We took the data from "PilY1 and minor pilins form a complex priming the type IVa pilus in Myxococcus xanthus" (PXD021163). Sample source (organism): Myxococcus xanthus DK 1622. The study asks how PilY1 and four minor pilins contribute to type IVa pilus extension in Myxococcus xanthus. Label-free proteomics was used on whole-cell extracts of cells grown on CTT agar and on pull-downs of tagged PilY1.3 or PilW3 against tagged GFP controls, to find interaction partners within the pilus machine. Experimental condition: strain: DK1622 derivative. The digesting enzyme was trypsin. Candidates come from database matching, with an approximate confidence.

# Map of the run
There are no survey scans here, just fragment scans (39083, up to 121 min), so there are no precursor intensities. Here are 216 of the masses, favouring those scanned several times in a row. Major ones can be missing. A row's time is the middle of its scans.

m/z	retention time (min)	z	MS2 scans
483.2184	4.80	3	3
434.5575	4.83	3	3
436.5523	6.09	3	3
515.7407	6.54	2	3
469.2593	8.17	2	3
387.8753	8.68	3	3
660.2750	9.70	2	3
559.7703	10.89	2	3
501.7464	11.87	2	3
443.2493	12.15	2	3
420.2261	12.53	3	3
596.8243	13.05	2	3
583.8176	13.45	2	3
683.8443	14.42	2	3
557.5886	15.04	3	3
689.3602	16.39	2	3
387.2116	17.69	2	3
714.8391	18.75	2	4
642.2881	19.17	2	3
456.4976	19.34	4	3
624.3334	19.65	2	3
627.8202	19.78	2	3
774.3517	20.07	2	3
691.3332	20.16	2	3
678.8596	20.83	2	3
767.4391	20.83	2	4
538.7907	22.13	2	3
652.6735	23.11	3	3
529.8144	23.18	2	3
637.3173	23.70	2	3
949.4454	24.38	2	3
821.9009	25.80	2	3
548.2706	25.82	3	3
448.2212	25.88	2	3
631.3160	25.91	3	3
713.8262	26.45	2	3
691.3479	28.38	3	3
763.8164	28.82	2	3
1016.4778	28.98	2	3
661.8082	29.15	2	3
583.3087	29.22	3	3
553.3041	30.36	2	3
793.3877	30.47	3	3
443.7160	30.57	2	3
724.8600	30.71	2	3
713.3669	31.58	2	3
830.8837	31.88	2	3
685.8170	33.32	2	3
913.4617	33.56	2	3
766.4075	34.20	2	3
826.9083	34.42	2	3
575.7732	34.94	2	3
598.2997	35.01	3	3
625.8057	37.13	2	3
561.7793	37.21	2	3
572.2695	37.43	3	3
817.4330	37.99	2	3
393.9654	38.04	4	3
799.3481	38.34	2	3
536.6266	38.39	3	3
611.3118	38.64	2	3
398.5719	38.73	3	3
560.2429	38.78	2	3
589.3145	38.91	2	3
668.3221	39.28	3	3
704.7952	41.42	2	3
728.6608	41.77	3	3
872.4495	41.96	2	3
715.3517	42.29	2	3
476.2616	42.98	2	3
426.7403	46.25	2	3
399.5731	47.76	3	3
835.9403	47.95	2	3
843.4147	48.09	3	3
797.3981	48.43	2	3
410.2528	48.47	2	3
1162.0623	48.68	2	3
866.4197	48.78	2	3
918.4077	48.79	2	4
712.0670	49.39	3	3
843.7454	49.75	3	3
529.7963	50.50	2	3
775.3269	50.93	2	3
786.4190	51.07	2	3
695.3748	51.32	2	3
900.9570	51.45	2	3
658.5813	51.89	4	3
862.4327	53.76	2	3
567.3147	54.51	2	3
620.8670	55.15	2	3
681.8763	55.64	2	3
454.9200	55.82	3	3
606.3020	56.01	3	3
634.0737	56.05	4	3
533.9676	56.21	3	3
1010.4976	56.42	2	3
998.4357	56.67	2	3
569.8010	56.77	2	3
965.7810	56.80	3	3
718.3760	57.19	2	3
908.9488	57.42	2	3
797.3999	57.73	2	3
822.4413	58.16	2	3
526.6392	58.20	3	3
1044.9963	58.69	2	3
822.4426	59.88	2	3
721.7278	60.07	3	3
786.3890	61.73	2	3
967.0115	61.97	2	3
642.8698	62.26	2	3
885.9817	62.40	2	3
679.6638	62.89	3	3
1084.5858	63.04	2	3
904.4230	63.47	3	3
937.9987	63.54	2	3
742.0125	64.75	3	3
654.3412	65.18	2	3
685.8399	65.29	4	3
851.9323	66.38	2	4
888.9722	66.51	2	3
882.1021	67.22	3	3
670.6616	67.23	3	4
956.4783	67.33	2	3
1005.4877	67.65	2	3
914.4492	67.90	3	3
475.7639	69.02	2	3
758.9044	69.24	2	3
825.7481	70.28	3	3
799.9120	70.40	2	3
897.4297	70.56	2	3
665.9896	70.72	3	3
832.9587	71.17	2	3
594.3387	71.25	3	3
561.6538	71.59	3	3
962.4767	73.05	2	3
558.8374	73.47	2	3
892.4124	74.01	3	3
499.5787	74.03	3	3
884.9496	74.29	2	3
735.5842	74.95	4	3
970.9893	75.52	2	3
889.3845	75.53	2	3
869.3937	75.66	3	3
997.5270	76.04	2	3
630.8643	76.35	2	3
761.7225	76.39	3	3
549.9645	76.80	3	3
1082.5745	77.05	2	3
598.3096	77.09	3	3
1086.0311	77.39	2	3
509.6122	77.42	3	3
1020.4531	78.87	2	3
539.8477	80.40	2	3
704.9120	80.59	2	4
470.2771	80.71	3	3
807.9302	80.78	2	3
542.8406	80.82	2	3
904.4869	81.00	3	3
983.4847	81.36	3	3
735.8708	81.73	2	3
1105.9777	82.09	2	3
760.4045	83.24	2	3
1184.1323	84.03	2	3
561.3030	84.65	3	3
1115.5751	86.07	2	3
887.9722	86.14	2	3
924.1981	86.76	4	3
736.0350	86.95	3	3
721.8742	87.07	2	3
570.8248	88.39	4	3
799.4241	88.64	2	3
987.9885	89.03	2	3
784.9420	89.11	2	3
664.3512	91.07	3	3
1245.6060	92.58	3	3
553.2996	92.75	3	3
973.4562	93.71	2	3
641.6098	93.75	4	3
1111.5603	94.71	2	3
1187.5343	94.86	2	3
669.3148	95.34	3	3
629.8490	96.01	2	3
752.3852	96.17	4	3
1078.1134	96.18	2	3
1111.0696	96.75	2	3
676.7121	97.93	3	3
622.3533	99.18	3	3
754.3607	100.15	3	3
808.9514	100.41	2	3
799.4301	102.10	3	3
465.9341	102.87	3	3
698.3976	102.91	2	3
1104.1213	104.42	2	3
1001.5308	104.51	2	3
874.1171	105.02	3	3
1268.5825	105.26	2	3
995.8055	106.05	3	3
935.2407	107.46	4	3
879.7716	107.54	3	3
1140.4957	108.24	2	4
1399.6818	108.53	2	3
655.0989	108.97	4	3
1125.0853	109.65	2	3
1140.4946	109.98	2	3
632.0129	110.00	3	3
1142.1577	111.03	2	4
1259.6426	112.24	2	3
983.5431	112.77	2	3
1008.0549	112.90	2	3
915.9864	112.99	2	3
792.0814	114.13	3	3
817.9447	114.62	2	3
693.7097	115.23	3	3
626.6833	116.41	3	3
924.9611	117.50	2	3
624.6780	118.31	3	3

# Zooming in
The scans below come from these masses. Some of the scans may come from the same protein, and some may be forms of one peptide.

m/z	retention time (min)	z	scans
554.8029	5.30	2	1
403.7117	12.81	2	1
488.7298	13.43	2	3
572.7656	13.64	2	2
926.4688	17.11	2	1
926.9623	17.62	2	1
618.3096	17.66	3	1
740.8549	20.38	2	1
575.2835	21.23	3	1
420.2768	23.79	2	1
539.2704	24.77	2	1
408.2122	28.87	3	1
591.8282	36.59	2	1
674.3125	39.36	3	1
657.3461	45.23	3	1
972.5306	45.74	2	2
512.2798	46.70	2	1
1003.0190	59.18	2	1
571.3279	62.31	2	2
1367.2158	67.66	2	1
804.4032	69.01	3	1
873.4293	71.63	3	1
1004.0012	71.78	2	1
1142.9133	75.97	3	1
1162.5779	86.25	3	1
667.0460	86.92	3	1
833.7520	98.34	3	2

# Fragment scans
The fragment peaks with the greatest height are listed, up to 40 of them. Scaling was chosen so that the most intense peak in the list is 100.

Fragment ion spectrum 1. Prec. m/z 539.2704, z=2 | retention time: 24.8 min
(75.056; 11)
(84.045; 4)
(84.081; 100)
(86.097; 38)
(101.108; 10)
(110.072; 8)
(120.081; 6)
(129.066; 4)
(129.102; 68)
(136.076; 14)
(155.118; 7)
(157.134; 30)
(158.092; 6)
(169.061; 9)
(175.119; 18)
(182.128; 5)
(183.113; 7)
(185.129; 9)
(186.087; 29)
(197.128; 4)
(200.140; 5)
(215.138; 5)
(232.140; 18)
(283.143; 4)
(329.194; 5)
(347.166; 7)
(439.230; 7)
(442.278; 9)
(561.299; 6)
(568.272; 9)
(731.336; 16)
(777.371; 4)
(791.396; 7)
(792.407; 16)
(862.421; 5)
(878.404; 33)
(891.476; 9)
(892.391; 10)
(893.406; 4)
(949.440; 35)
Explained peaks: Imm-K-NH3 84.08, y7 949.44, y6 878.40, y1 175.12, y5 731.34, Imm-Y 136.08, a1 101.11, y4 568.27, y3 439.23, b2-NH3 183.11, Imm-F 120.08, y1-NH3 158.09, b2 200.14, b2-H2O 182.13, b3-H2O 329.19, Imm-E-H2O 84.05
Sequence: KAFYEYTR
Confidence: 99%

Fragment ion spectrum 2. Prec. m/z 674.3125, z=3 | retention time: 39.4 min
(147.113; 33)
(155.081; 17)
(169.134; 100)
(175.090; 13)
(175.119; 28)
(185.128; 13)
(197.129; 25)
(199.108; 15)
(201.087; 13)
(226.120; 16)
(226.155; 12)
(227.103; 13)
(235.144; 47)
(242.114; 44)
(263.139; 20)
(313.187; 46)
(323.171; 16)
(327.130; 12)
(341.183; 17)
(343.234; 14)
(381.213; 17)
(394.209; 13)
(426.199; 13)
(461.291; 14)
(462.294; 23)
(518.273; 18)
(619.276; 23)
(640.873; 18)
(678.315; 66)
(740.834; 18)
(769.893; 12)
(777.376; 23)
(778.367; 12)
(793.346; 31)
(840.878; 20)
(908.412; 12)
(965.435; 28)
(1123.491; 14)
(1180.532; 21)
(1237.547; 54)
Explained peaks: PV-CO internal 169.13, y12 1237.55, a4 313.19, b3 242.11, y1 147.11, y8 965.44, PV internal 197.13, y6 777.38, y12(2+) 619.28, y11 1180.53, y17(2+) 840.88, y4 518.27, y15(2+) 740.83, GP internal 155.08, y3 381.21, b4 341.18, b4-H2O 323.17, AE internal 201.09, b5-H2O 394.21, y7 908.41
Sequence: SGPVAEGSVGGGTGMVC(cam)HSFK
Confidence: 99%

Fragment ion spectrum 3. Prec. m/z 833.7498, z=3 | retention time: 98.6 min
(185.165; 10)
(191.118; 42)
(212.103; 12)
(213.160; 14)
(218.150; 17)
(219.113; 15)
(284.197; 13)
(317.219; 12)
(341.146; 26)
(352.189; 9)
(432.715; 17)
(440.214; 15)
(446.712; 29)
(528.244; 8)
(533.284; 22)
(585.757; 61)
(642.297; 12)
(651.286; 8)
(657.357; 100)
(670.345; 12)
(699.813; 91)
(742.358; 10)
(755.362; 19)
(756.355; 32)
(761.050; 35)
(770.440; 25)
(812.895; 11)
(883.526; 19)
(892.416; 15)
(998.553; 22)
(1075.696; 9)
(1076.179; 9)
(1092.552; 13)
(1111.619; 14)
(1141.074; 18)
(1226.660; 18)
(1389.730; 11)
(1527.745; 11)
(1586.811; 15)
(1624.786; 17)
Explained peaks: y6 657.36, a2 191.12, y20(3+) 761.05, PNE internal 341.15, y7 770.44, y9 998.55, y8 883.53, y11 1226.66, y20(2+) 1141.07, y2 218.15, b2 219.11, PNEV internal 440.21, y19(2+) 1092.55, y3 317.22, y12 1389.73
Sequence: AFPPQMMLGHYDLDLLPNEVAK
Confidence: 99%

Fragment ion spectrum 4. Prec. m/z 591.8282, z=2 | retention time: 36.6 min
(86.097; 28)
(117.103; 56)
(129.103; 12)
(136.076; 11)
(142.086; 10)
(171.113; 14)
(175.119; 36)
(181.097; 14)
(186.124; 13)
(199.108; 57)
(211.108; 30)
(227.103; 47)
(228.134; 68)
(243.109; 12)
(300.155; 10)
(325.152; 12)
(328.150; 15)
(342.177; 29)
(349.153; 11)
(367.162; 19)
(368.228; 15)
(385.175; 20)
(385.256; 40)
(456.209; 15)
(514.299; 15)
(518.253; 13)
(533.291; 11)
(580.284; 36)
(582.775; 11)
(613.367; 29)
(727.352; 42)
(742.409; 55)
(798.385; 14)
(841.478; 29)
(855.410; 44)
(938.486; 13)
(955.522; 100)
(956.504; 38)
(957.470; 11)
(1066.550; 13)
Explained peaks: y8 955.52, b2 228.13, EP-CO internal 199.11, y6 742.41, EP internal 227.10, y3 385.26, y1 175.12, b2-NH3 211.11, b3 342.18, y5 613.37, y7 841.48, Imm-L/I 86.10, y4 514.30, y3-NH3 368.23, y9-NH3 1066.55, y8-NH3 938.49, b3-NH3 325.15, QN internal 243.11, y9-H2O(2+) 533.29
Sequence: VQNVEVEPLR
Confidence: 99%

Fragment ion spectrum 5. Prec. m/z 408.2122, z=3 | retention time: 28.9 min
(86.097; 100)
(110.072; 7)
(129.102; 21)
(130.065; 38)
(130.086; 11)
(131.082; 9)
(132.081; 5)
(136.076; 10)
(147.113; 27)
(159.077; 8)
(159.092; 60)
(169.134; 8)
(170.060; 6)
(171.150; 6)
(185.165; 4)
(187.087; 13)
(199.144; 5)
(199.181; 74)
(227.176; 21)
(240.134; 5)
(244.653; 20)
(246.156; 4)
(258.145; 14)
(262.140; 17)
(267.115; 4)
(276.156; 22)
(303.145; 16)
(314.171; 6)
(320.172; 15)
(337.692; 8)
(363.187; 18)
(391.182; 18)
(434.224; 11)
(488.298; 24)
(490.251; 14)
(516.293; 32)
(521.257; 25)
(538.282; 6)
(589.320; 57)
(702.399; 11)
Explained peaks: Imm-W 159.09, b4 516.29, y1 147.11, y5 521.26, a4 488.30, y1-H2O 129.10, y3 363.19, y2 262.14, b2-NH3 303.15, b2 320.17, y1-NH3 130.09, y4 434.22, Imm-Y 136.08
Sequence: YRPVWSATDK
Confidence: 99%

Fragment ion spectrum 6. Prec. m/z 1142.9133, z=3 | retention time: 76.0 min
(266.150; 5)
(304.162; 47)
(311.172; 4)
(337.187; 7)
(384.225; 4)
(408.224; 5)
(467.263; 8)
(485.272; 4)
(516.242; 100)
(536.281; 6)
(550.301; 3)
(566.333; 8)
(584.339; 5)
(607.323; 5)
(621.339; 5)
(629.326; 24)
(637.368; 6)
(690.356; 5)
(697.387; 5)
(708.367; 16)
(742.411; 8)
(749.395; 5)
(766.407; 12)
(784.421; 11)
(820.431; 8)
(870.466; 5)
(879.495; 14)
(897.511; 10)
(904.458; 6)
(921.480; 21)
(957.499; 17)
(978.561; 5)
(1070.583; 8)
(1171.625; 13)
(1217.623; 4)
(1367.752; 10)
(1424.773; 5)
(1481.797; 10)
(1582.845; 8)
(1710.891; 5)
Explained peaks: y4 516.24, y2 304.16, y5 629.33, b10 921.48, y8 957.50, y10 1171.63, y12 1367.75, y14 1481.80, b9 820.43, y6 742.41, y15 1582.85, y9 1070.58, PPAA internal 337.19, b10-NH3 904.46, PPAAAQ internal 536.28, y13 1424.77, b4 408.22, b8 749.40, y7 870.47, y17 1710.89, b7 621.34, PPA internal 266.15, b13 1217.62, b3 311.17, b6 550.30
Sequence: NVPPAAAQATPQAGQGQEGATGGPVTLSQIIPDER
Confidence: 99%

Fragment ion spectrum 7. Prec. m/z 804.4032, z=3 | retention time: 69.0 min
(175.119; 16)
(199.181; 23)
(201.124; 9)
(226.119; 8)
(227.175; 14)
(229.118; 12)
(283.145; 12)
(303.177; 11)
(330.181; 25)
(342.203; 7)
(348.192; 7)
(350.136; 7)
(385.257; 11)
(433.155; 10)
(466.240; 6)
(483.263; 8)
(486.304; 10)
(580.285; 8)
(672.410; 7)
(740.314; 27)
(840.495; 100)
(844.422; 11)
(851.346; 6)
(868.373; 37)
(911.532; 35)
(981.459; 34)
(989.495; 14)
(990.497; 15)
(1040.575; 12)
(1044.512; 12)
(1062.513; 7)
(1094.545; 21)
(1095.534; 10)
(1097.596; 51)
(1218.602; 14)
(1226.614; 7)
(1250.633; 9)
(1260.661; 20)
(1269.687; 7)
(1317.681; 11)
Explained peaks: y7 868.37, y8 981.46, y6 740.31, y9 1094.55, y1 175.12, b12 1218.60, b13 1317.68, y3 303.18, y11 1250.63, y5 580.29, b10 1062.51, y4 466.24, y7-NH3 851.35
Sequence: KLPESEGGYTVGVLLQC(cam)NYGAR
Confidence: 99%

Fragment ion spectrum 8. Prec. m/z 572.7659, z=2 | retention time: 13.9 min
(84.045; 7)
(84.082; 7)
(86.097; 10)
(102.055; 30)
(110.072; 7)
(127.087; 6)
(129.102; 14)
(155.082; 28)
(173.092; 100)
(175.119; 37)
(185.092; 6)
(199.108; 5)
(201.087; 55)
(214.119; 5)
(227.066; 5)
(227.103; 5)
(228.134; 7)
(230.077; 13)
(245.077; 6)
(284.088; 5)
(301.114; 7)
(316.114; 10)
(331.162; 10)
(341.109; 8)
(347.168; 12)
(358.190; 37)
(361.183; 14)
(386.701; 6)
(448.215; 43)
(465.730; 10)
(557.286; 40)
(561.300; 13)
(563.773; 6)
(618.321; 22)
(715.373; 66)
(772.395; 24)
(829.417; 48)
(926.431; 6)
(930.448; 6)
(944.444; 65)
Explained peaks: a2 173.09, y7 715.37, y10 944.44, b2 201.09, y9 829.42, y4 448.22, y1 175.12, y7(2+) 358.19, Imm-E 102.06, GP internal 155.08, y8 772.40, y6 618.32, y3 361.18, N(deam)GG internal 230.08, y5 561.30, Imm-L/I 86.10, b3 316.11, Imm-E-H2O 84.05, y8(2+) 386.70, GP-CO internal 127.09, y10-H2O 926.43, EN(deam) internal 245.08, EN(deam)-H2O internal 227.07
Sequence: AEN(deam)GGPGLSGER
Confidence: 99%

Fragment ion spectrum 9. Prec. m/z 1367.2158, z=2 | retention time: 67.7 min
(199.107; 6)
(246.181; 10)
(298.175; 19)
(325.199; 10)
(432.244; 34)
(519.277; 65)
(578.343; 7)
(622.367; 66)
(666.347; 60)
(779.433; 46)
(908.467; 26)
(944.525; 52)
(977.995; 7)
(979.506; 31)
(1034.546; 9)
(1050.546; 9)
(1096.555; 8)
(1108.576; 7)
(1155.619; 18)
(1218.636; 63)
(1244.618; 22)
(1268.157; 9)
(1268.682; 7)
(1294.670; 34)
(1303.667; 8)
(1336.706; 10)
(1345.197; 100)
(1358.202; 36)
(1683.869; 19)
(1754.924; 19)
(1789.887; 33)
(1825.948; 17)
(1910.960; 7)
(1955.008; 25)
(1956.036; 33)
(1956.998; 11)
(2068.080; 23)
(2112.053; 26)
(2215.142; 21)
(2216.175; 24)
Explained peaks: b6 622.37, y5 519.28, y25(2+) 1218.64, y6 666.35, b10 944.53, y7 779.43, parent-H2O(2+) 1358.20, y4 432.24, y18 1789.89, y9 979.51, y22 2112.05, y8 908.47, b21 1955.01, b22 2068.08, b26(2+) 1244.62, b23 2215.14, b18 1683.87, b19 1754.92, b3 298.18, b13 1155.62, b20 1825.95, y2 246.18, b15-NH3 1336.71, PAR internal 325.20, b22(2+) 1034.55, y26(2+) 1268.16, y10 1050.55, b21(2+) 978.00, b2 199.11
Sequence: TPVPARPPGAPGGPTTTQAAELFSGEVK
Confidence: 90%

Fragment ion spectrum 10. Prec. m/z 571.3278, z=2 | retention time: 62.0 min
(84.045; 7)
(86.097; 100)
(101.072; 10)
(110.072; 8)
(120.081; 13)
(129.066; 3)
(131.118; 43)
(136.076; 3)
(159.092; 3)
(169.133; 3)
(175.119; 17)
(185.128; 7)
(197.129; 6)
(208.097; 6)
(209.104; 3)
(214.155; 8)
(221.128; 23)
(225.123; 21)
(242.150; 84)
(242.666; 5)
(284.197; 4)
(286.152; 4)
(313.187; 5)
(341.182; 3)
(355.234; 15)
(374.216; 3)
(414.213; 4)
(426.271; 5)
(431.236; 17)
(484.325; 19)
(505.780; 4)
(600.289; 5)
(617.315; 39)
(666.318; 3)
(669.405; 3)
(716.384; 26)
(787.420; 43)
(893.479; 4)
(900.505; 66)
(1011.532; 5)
Explained peaks: Imm-L/I 86.10, b2 242.15, y8 900.51, y7 787.42, y5 617.32, y6 716.38, b2-NH3 225.12, y4 431.24, y1 175.12, b3 355.23, Imm-Q 101.07, a2 214.16, LA internal 185.13, Imm-Q-NH3 84.05, b4 426.27, QLA internal 313.19, y5-NH3 600.29, y9-NH3 1011.53, y2-NH3 286.15, LAV internal 284.20, y4-NH3 414.21, Imm-W 159.09, y3 374.22, GA internal 129.07
Sequence: LQLAVWGAQR
Confidence: 99%

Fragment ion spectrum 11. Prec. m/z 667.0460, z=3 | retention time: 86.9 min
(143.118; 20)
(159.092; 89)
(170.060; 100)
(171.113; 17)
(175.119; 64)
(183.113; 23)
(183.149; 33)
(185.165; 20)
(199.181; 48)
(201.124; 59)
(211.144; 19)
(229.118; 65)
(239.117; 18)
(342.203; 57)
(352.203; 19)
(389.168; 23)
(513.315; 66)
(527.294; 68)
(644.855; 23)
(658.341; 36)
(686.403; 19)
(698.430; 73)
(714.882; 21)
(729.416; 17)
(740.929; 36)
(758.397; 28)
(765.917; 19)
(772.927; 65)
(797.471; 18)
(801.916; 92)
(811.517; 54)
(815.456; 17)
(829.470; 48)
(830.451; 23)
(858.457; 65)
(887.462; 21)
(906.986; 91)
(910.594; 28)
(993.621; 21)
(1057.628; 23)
Explained peaks: y6 698.43, y4 513.32, b2 229.12, y14(2+) 772.93, y1 175.12, a2 201.12, b3 342.20, y7 811.52, y15(2+) 829.47, y14-CH4SO(2+) 740.93, y8 910.59, y9 1057.63, SSDV internal 389.17, y9-CH4SO 993.62, y15-CH4SO(2+) 797.47, y13(2+) 729.42
Sequence: LDIISSDVVM(ox)VLGKPQIR
Confidence: 99%

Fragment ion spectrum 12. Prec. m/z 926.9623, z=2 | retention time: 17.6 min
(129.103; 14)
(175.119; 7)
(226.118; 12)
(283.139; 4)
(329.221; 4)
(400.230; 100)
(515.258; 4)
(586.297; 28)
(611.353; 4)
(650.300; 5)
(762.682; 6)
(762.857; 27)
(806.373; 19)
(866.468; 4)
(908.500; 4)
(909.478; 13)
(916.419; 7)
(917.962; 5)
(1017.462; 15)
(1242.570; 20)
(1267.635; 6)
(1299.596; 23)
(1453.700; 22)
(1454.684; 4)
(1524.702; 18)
Explained peaks: y4 400.23, y6 586.30, y15 1299.60, b16 1453.70, y14 1242.57, y18(2+) 806.37, y11 1017.46, PQ internal 226.12, y10 916.42, y1 175.12, b14 1267.64, parent-H2O(2+) 917.96, y15(2+) 650.30, b6 611.35, y5 515.26, PQG internal 283.14, b3 329.22
Sequence: KISPQGPGATSAGDAN(deam)AGPR
Confidence: 99%

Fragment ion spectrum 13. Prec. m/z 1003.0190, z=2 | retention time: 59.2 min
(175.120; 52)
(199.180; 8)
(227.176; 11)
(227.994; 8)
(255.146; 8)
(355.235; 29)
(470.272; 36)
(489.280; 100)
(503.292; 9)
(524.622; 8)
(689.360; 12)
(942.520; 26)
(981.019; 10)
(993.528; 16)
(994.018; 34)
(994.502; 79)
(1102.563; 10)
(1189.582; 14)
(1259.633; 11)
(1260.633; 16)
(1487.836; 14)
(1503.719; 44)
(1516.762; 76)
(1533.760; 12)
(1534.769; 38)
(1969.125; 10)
Explained peaks: parent-NH3(2+) 994.50, y1 175.12, parent-H2O(2+) 994.02, b3 355.24, y12 1260.63, y11 1189.58, y6 689.36, b2 227.18, y4 503.29, a2 199.18
Sequence: IIQVQYASAQDVAN(deam)TVQR
Confidence: 85%

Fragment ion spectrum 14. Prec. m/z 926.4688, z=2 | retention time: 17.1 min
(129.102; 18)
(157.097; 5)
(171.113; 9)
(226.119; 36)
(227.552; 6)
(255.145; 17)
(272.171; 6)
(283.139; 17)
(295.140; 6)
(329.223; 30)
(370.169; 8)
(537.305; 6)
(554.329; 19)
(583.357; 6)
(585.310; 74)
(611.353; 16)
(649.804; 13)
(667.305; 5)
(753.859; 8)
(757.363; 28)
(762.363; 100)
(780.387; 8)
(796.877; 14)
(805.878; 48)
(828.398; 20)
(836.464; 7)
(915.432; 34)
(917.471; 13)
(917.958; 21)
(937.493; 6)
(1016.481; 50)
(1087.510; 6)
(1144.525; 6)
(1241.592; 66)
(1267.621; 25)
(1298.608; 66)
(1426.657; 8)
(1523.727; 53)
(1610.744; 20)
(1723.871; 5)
Compared with scan 12, this peptide measures about 0.99 Da lighter. Shared peaks include scan 12's b3, b6 and b14. Shifted by that mass: scan 12's y6 to 585.31, y10 to 915.43, y11 to 1016.48, y14 to 1241.59, y15 to 1298.61.
Explained peaks: b17(2+) 762.36, y6 585.31, y14 1241.59, y15 1298.61, b17 1523.73, y11 1016.48, y18(2+) 805.88, PQ internal 226.12, y10 915.43, b3 329.22, y8 757.36, b14 1267.62, parent-NH3(2+) 917.96, y9 828.40, y18 1610.74, b5 554.33, y2-NH3 255.15, PQG internal 283.14, b6 611.35, y18-H2O(2+) 796.88, parent-H2O(2+) 917.47, y15(2+) 649.80, SPQG internal 370.17, y16 1426.66, b17-NH3(2+) 753.86, b9 836.46, y12 1087.51, a6 583.36, b10 937.49, b5-NH3 537.31, y2 272.17, y13 1144.53
Sequence: KISPQGPGATSAGDANAGPR
Confidence: 99%

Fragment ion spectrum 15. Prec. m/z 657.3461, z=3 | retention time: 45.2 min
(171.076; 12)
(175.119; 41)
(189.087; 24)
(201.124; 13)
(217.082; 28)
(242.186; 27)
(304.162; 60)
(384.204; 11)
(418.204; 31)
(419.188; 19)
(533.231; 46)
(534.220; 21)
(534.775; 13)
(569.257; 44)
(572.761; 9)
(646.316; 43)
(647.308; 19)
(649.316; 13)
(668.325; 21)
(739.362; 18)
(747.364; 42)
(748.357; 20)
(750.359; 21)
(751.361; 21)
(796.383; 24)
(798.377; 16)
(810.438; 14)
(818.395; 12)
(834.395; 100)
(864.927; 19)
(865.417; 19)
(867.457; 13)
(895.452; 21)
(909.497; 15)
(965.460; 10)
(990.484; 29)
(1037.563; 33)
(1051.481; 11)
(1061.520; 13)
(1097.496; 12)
Explained peaks: y7 834.40, y2 304.16, y4 533.23, PPTGTD internal 569.26, y5 646.32, y6 747.36, y1 175.12, b11 1037.56, y3 418.20, y9 990.48, TD internal 217.08, b2 242.19, ST internal 189.09, y17(2+) 864.93, b9 909.50, b8 810.44, y10 1061.52, ST-H2O internal 171.08
Sequence: LKPPTGTDVAGVSTLDNER
Confidence: 99%

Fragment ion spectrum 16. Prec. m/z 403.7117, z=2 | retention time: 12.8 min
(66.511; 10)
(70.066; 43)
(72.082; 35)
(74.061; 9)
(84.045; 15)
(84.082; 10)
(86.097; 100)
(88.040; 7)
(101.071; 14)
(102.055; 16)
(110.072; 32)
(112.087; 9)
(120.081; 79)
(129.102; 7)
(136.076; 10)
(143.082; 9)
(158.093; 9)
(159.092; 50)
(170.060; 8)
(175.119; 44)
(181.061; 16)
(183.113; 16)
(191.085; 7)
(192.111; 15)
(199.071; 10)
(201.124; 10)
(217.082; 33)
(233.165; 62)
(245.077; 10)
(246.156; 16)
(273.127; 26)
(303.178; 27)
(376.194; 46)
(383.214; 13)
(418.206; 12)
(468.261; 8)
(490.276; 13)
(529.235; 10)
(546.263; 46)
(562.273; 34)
Explained peaks: Imm-L/I 86.10, Imm-F 120.08, a2 233.17, y5 546.26, y1 175.12, y3 303.18, y2 246.16, Imm-Q-NH3 84.05, Imm-Q 101.07, y4 418.21, y5-NH3 529.24, y1-NH3 158.09, Imm-R-NH3 112.09, Imm-D 88.04
Sequence: FIQDGAR
Confidence: 90%
Next best: FIQGDAR - 10%

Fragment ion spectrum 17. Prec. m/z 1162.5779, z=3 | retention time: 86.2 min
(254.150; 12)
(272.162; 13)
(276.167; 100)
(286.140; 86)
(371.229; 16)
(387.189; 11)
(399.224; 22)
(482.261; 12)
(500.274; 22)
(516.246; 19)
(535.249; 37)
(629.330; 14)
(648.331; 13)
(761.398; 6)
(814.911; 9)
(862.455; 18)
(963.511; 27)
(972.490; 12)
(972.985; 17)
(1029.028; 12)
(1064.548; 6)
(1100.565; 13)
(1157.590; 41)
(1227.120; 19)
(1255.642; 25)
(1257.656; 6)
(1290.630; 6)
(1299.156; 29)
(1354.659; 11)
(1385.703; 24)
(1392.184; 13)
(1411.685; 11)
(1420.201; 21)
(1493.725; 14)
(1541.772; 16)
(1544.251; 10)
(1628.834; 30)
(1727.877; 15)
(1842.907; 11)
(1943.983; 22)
Explained peaks: y2 276.17, b3 286.14, y11 1157.59, y5 535.25, y16 1628.83, y26(2+) 1299.16, y9 963.51, y25(2+) 1255.64, y13 1385.70, b4 399.22, b5 500.27, y19 1943.98, y29(2+) 1420.20, y24(2+) 1227.12, y8 862.46, y19(2+) M+1 972.99, a4 371.23, y15 1541.77, y17 1727.88, b6-H2O 629.33, y30(2+) 1493.73, y10 1100.57, y6 648.33, GIT internal 272.16, y19(2+) 972.49, y9(2+) 482.26, y20(2+) 1029.03, GIT-H2O internal 254.15, b28-NH3(2+) 1354.66, b15-H2O 1411.69, y18 1842.91, y31(2+) 1544.25, y16(2+) 814.91, b8 761.40, y26-NH3(2+) 1290.63, y21(2+) 1064.55
Sequence: DLGITFGGQSGPNNAITDVSGVEVGHTTLISGDTR
Confidence: 99%

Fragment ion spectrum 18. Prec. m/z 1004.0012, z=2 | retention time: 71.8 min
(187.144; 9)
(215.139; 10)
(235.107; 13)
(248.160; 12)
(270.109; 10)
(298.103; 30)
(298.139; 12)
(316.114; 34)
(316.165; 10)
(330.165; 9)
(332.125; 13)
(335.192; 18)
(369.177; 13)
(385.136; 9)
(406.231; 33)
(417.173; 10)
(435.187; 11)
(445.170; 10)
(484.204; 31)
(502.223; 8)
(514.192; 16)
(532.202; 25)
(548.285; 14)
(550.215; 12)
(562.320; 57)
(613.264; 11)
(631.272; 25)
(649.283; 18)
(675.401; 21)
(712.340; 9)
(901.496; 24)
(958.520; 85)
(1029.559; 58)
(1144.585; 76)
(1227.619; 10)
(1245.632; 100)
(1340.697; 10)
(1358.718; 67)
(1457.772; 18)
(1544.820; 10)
Explained peaks: -
Sequence: none found

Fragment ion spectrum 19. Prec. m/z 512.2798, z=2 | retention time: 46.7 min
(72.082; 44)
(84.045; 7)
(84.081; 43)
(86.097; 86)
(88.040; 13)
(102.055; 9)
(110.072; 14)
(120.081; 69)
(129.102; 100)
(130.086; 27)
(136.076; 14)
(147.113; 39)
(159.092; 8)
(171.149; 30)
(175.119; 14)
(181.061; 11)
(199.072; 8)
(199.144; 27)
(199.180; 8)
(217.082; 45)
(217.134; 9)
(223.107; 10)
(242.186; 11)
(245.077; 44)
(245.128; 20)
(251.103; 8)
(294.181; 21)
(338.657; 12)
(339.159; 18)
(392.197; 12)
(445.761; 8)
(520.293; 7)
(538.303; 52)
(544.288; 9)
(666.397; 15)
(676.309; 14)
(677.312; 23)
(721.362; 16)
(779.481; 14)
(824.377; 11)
Explained peaks: y1-H2O 129.10, Imm-L/I 86.10, Imm-F 120.08, y4 538.30, a2 217.08, b2 245.08, Imm-K-NH3 84.08, y1 147.11, y1-NH3 130.09, y2 294.18, PF internal 245.13, y5 666.40, y6 779.48, a1 88.04, PFF internal 392.20, LK internal 242.19, PF-CO internal 217.13, Imm-E 102.06, y7-H2O(2+) 445.76, y4-H2O 520.29, Imm-E-H2O 84.05
Sequence: DELKPFFK
Confidence: 99%

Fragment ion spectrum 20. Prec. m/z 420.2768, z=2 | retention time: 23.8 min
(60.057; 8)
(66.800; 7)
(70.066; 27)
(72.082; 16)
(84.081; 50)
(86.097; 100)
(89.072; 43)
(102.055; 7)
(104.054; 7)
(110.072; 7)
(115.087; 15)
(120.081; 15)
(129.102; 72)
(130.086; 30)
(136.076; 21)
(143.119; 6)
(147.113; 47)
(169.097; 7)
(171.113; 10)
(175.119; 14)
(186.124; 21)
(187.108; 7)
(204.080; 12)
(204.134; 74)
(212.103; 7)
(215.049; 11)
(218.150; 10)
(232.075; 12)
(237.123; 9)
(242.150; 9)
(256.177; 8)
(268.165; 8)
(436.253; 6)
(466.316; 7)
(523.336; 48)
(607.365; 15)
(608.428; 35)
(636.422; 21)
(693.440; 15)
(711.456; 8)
Explained peaks: Imm-L/I 86.10, y2 204.13, y1-H2O 129.10, Imm-K-NH3 84.08, b5 523.34, y1 147.11, a6 608.43, y1-NH3 130.09, Imm-P 70.07, y2-H2O 186.12, b6 636.42, Imm-V 72.08, b7 693.44, LG internal 171.11, b2 256.18, PLG internal 268.17, y2-NH3 187.11, b4 466.32, LG-CO internal 143.12
Sequence: RVPLGIGK
Confidence: 99%

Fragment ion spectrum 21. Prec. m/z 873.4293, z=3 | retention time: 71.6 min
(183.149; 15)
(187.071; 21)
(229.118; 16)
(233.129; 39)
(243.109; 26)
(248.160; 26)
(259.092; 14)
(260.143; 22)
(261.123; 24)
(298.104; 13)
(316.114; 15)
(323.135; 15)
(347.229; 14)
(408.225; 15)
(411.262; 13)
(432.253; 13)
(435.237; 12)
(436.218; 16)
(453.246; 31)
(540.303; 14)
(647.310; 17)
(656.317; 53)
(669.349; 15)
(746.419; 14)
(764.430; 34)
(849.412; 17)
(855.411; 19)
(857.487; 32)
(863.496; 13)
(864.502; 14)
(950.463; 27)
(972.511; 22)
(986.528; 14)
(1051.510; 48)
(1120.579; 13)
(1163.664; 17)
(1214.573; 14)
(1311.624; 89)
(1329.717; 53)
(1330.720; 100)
Explained peaks: y11 1311.62, y11(2+) 656.32, y9 1051.51, PY-CO internal 233.13, b7 764.43, b4 453.25, y8 950.46, y2 248.16, b2 243.11, PY internal 261.12, EG internal 187.07, y11-H2O(2+) 647.31, y7 849.41, VE internal 229.12, b4-NH3 436.22, b3-NH3 323.14, EEG internal 316.11, PTIVEE internal 669.35, y10 1214.57, PTIVE internal 540.30, b7-H2O 746.42, EE internal 259.09, y3 347.23, EEG-H2O internal 298.10, PTIV internal 411.26, b8 863.50, b4-H2O 435.24
Sequence: QNPIPTIVEEGEPYTTNEQMVTK
Confidence: 99%

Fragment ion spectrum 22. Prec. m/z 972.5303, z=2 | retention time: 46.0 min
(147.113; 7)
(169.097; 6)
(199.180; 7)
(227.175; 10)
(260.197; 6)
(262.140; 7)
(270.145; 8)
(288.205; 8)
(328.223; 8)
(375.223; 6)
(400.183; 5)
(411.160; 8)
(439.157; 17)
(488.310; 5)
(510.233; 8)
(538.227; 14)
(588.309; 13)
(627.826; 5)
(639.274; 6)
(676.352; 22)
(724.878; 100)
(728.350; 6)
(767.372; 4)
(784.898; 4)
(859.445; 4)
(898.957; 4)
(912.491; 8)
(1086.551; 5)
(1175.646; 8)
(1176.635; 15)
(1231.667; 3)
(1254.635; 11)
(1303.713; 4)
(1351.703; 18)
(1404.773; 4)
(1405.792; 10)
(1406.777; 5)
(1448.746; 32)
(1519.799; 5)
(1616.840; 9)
Explained peaks: y15(2+) 724.88, y15 1448.75, y14(2+) 676.35, y14 1351.70, y5 588.31, y13 1254.64, b2 227.18, y17 1616.84, b3 328.22, y9 912.49, TPA internal 270.15, a2 199.18, PA internal 169.10, y11 1086.55, y16 1519.80, y13(2+) 627.83, y18(2+) 859.45
Sequence: IITPAPPPASSPGAVPSTQR
Confidence: 90%
Looks chimeric with: ADDHVTKPFESQVLLDK, 2+, precursor 971.50. Ions: y1 147.11, y2 262.14, y3 375.22, b4 439.16, y4 488.31, b5 538.23, b6 639.27, b7 767.37, y12 1404.77

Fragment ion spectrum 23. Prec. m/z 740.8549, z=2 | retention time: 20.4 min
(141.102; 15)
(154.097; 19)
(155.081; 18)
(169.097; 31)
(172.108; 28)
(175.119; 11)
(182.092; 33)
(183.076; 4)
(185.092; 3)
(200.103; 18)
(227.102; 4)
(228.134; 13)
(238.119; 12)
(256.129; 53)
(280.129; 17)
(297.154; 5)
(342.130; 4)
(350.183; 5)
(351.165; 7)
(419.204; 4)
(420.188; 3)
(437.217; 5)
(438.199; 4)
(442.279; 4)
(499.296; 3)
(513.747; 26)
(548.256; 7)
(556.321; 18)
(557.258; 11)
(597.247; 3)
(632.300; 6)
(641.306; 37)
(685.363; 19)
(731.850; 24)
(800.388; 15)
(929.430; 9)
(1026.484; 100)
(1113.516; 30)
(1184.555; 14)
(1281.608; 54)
Explained peaks: y10 1026.48, y13 1281.61, PAS internal 256.13, y13(2+) 641.31, b2-H2O 182.09, AP internal 169.10, y11 1113.52, a2 172.11, y10(2+) 513.75, parent-H2O(2+) 731.85, y7 685.36, GP internal 155.08, y6 556.32, b2 200.10, b3-NH3 280.13, y8 800.39, AP-CO internal 141.10, y12 1184.56, PAS-H2O internal 238.12, y11(2+) 557.26, y1 175.12, y9 929.43, b4-NH3 351.17, y11-H2O(2+) 548.26, y13-H2O(2+) 632.30, b4-H2O 350.18, b3 297.15, b5-H2O 437.22, PED internal 342.13, y4 442.28, PE internal 227.10, b5-NH3 438.20, b2-NH3 183.08, y5 499.30, SP internal 185.09, PASPED internal 597.25
Sequence: QAPASPEDEGGPAVR
Confidence: 99%

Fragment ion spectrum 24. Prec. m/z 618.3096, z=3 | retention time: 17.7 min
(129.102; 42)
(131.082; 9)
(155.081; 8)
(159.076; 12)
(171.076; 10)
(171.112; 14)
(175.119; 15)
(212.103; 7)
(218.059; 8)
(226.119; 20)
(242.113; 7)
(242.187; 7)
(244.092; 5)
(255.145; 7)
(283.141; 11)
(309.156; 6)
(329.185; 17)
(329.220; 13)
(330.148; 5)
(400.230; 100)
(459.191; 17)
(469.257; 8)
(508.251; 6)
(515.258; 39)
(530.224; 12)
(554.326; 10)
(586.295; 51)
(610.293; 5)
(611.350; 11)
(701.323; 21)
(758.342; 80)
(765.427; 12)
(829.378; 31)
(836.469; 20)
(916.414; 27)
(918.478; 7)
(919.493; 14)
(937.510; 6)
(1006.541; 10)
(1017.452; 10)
The same neutral mass as scan 12, at another charge and at about the same time. Recurring here: scan 12's b3, b6, y1, y4, y5, y6, y10 and y11.
Explained peaks: y4 400.23, y8 758.34, y6 586.30, y5 515.26, y9 829.38, y10 916.41, y7 701.32, b9 836.47, PQ internal 226.12, y1 175.12, b10-H2O 919.49, b3 329.22, SA internal 159.08, b8 765.43, PQG internal 283.14, b6 611.35, y11 1017.45, b5 554.33, b11-H2O 1006.54, SA-CO internal 131.08, GP internal 155.08, b10(2+) 469.26, y2-NH3 255.15, GPG internal 212.10, b2 242.19, PQGPGA internal 508.25, b10 937.51, AGD internal 244.09
Sequence: KISPQGPGATSAGDAN(deam)AGPR
Confidence: 99%

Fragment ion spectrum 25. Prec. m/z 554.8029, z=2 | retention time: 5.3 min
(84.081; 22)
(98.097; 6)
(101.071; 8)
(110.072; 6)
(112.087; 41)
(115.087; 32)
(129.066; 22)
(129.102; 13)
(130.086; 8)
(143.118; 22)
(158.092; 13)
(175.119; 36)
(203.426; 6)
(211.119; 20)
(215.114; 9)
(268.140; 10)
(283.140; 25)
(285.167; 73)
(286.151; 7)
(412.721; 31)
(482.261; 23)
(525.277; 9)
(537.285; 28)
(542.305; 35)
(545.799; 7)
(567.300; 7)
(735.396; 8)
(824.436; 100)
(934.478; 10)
Explained peaks: y9 824.44, b3 285.17, Imm-R-NH3 112.09, y1 175.12, y6 542.31, y9(2+) 412.72, PGQ internal 283.14, y10-NH3(2+) 482.26, b2 129.07, y1-NH3 158.09, b3-NH3 268.14, b11 934.48, y2-NH3 215.11, y6-NH3 525.28, a2 101.07, b8 735.40, b6 567.30, y3-NH3 286.15, parent-H2O(2+) 545.80
Sequence: GARPGQPAAAGR
Confidence: 90%

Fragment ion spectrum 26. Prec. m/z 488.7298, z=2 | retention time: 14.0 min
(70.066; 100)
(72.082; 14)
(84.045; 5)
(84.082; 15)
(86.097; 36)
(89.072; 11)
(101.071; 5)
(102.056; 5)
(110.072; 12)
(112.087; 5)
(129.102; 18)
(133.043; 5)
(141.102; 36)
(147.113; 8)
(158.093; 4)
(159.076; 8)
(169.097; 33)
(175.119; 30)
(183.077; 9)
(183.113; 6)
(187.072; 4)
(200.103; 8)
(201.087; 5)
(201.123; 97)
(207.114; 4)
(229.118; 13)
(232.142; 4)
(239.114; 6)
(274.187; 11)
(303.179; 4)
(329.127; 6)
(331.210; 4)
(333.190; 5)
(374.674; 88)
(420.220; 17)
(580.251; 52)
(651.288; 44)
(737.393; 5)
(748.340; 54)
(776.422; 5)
Explained peaks: Imm-P 70.07, a2 201.12, y7(2+) 374.67, y7 748.34, y5 580.25, y6 651.29, PA-CO internal 141.10, Imm-L/I 86.10, PA internal 169.10, y1 175.12, y4 420.22, b2 229.12, SA internal 159.08, PAC(cam) internal 329.13, Imm-C(cam) 133.04, Imm-R-NH3 112.09, y3 333.19, y1-NH3 158.09
Sequence: DLPAC(cam)SASR
Confidence: 99%

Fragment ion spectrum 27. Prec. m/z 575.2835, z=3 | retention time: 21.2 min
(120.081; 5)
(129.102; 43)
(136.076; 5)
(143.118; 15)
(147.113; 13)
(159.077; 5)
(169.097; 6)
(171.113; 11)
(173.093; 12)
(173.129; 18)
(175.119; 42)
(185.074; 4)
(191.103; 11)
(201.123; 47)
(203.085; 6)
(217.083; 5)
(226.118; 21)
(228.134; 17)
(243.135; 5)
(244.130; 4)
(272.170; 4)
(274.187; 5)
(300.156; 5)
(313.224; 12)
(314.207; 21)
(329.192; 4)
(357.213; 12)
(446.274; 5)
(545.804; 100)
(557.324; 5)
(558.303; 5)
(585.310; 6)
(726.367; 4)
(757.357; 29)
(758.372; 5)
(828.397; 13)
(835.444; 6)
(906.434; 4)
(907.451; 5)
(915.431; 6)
Against scan 14, this peptide measures about 128.09 Da lighter. The peaks in common include scan 14's y2, y6, y8, y9 and y10. Moved by the same mass: that scan's b3 to 201.12 (b2 here).
Explained peaks: b2 201.12, y1 175.12, y8 757.36, PGA internal 226.12, a2 173.13, y9 828.40, y6 585.31, y10 915.43, y3 329.19, y2 272.17
Sequence: ISPQGPGATSAGDANAGPR
Confidence: 90%

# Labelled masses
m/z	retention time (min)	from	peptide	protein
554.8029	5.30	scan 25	GARPGQPAAAGR	gspD
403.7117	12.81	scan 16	FIQDGAR	Oxidoreductase, short chain dehydrogenase/reductase family (Q1CX87)
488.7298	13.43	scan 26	DLPAC(cam)SASR	dmpA
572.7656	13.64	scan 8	AEN(deam)GGPGLSGER	gspD
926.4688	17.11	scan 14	KISPQGPGATSAGDANAGPR	gspD
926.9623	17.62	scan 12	KISPQGPGATSAGDAN(deam)AGPR	gspD
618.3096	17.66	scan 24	KISPQGPGATSAGDAN(deam)AGPR	gspD
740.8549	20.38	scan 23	QAPASPEDEGGPAVR	gspD
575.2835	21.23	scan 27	ISPQGPGATSAGDANAGPR	gspD
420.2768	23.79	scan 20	RVPLGIGK	dmpA
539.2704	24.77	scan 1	KAFYEYTR	Uncharacterized protein (Q1D4U1)
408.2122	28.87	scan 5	YRPVWSATDK	Uncharacterized protein (Q1D4U1)
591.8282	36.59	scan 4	VQNVEVEPLR	gspD
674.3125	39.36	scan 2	SGPVAEGSVGGGTGMVC(cam)HSFK	dmpA
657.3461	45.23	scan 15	LKPPTGTDVAGVSTLDNER	dmpA
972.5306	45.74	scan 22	IITPAPPPASSPGAVPSTQR	gspD
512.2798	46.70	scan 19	DELKPFFK	Uncharacterized protein (Q1D4U1)
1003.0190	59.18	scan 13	IIQVQYASAQDVAN(deam)TVQR	gspD
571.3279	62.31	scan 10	LQLAVWGAQR	Uncharacterized protein (Q1D4U1)
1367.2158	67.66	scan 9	TPVPARPPGAPGGPTTTQAAELFSGEVK	gspD
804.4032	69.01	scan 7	KLPESEGGYTVGVLLQC(cam)NYGAR	dmpA
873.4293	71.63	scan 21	QNPIPTIVEEGEPYTTNEQMVTK	gspD
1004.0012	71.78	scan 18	not assigned	-
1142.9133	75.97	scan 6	NVPPAAAQATPQAGQGQEGATGGPVTLSQIIPDER	gspD
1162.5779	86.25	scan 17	DLGITFGGQSGPNNAITDVSGVEVGHTTLISGDTR	dmpA
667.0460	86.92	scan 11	LDIISSDVVM(ox)VLGKPQIR	Uncharacterized protein (Q1D4U1)
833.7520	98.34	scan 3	AFPPQMMLGHYDLDLLPNEVAK	Uncharacterized protein (Q1D4U1)

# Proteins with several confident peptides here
- Scans 1, 3, 5, 10, 11 and 19: 6 peptides of Uncharacterized protein (MXAN_4157, Q1D4U1). These scans cover residues 88-95, 138-145, 156-165, 169-196 and 248-269 of its 329 residues.
- Scans 2, 7, 15, 17, 20 and 26: 6 peptides of D-aminopeptidase (dmpA, Q1D8F1). These scans cover residues 36-70, 189-209, 218-239, 273-281, 316-323 and 344-362 of its 419 residues.
- Scans 4, 6, 8, 9, 12, 13, 14, 21, 22, 23, 24, 25 and 27: 11 peptides of General secretion pathway protein D (gspD, Q1D9E0). These scans cover residues 35-54, 151-173, 177-186, 237-254, 260-306, 371-398 and 766-812 of its 863 residues.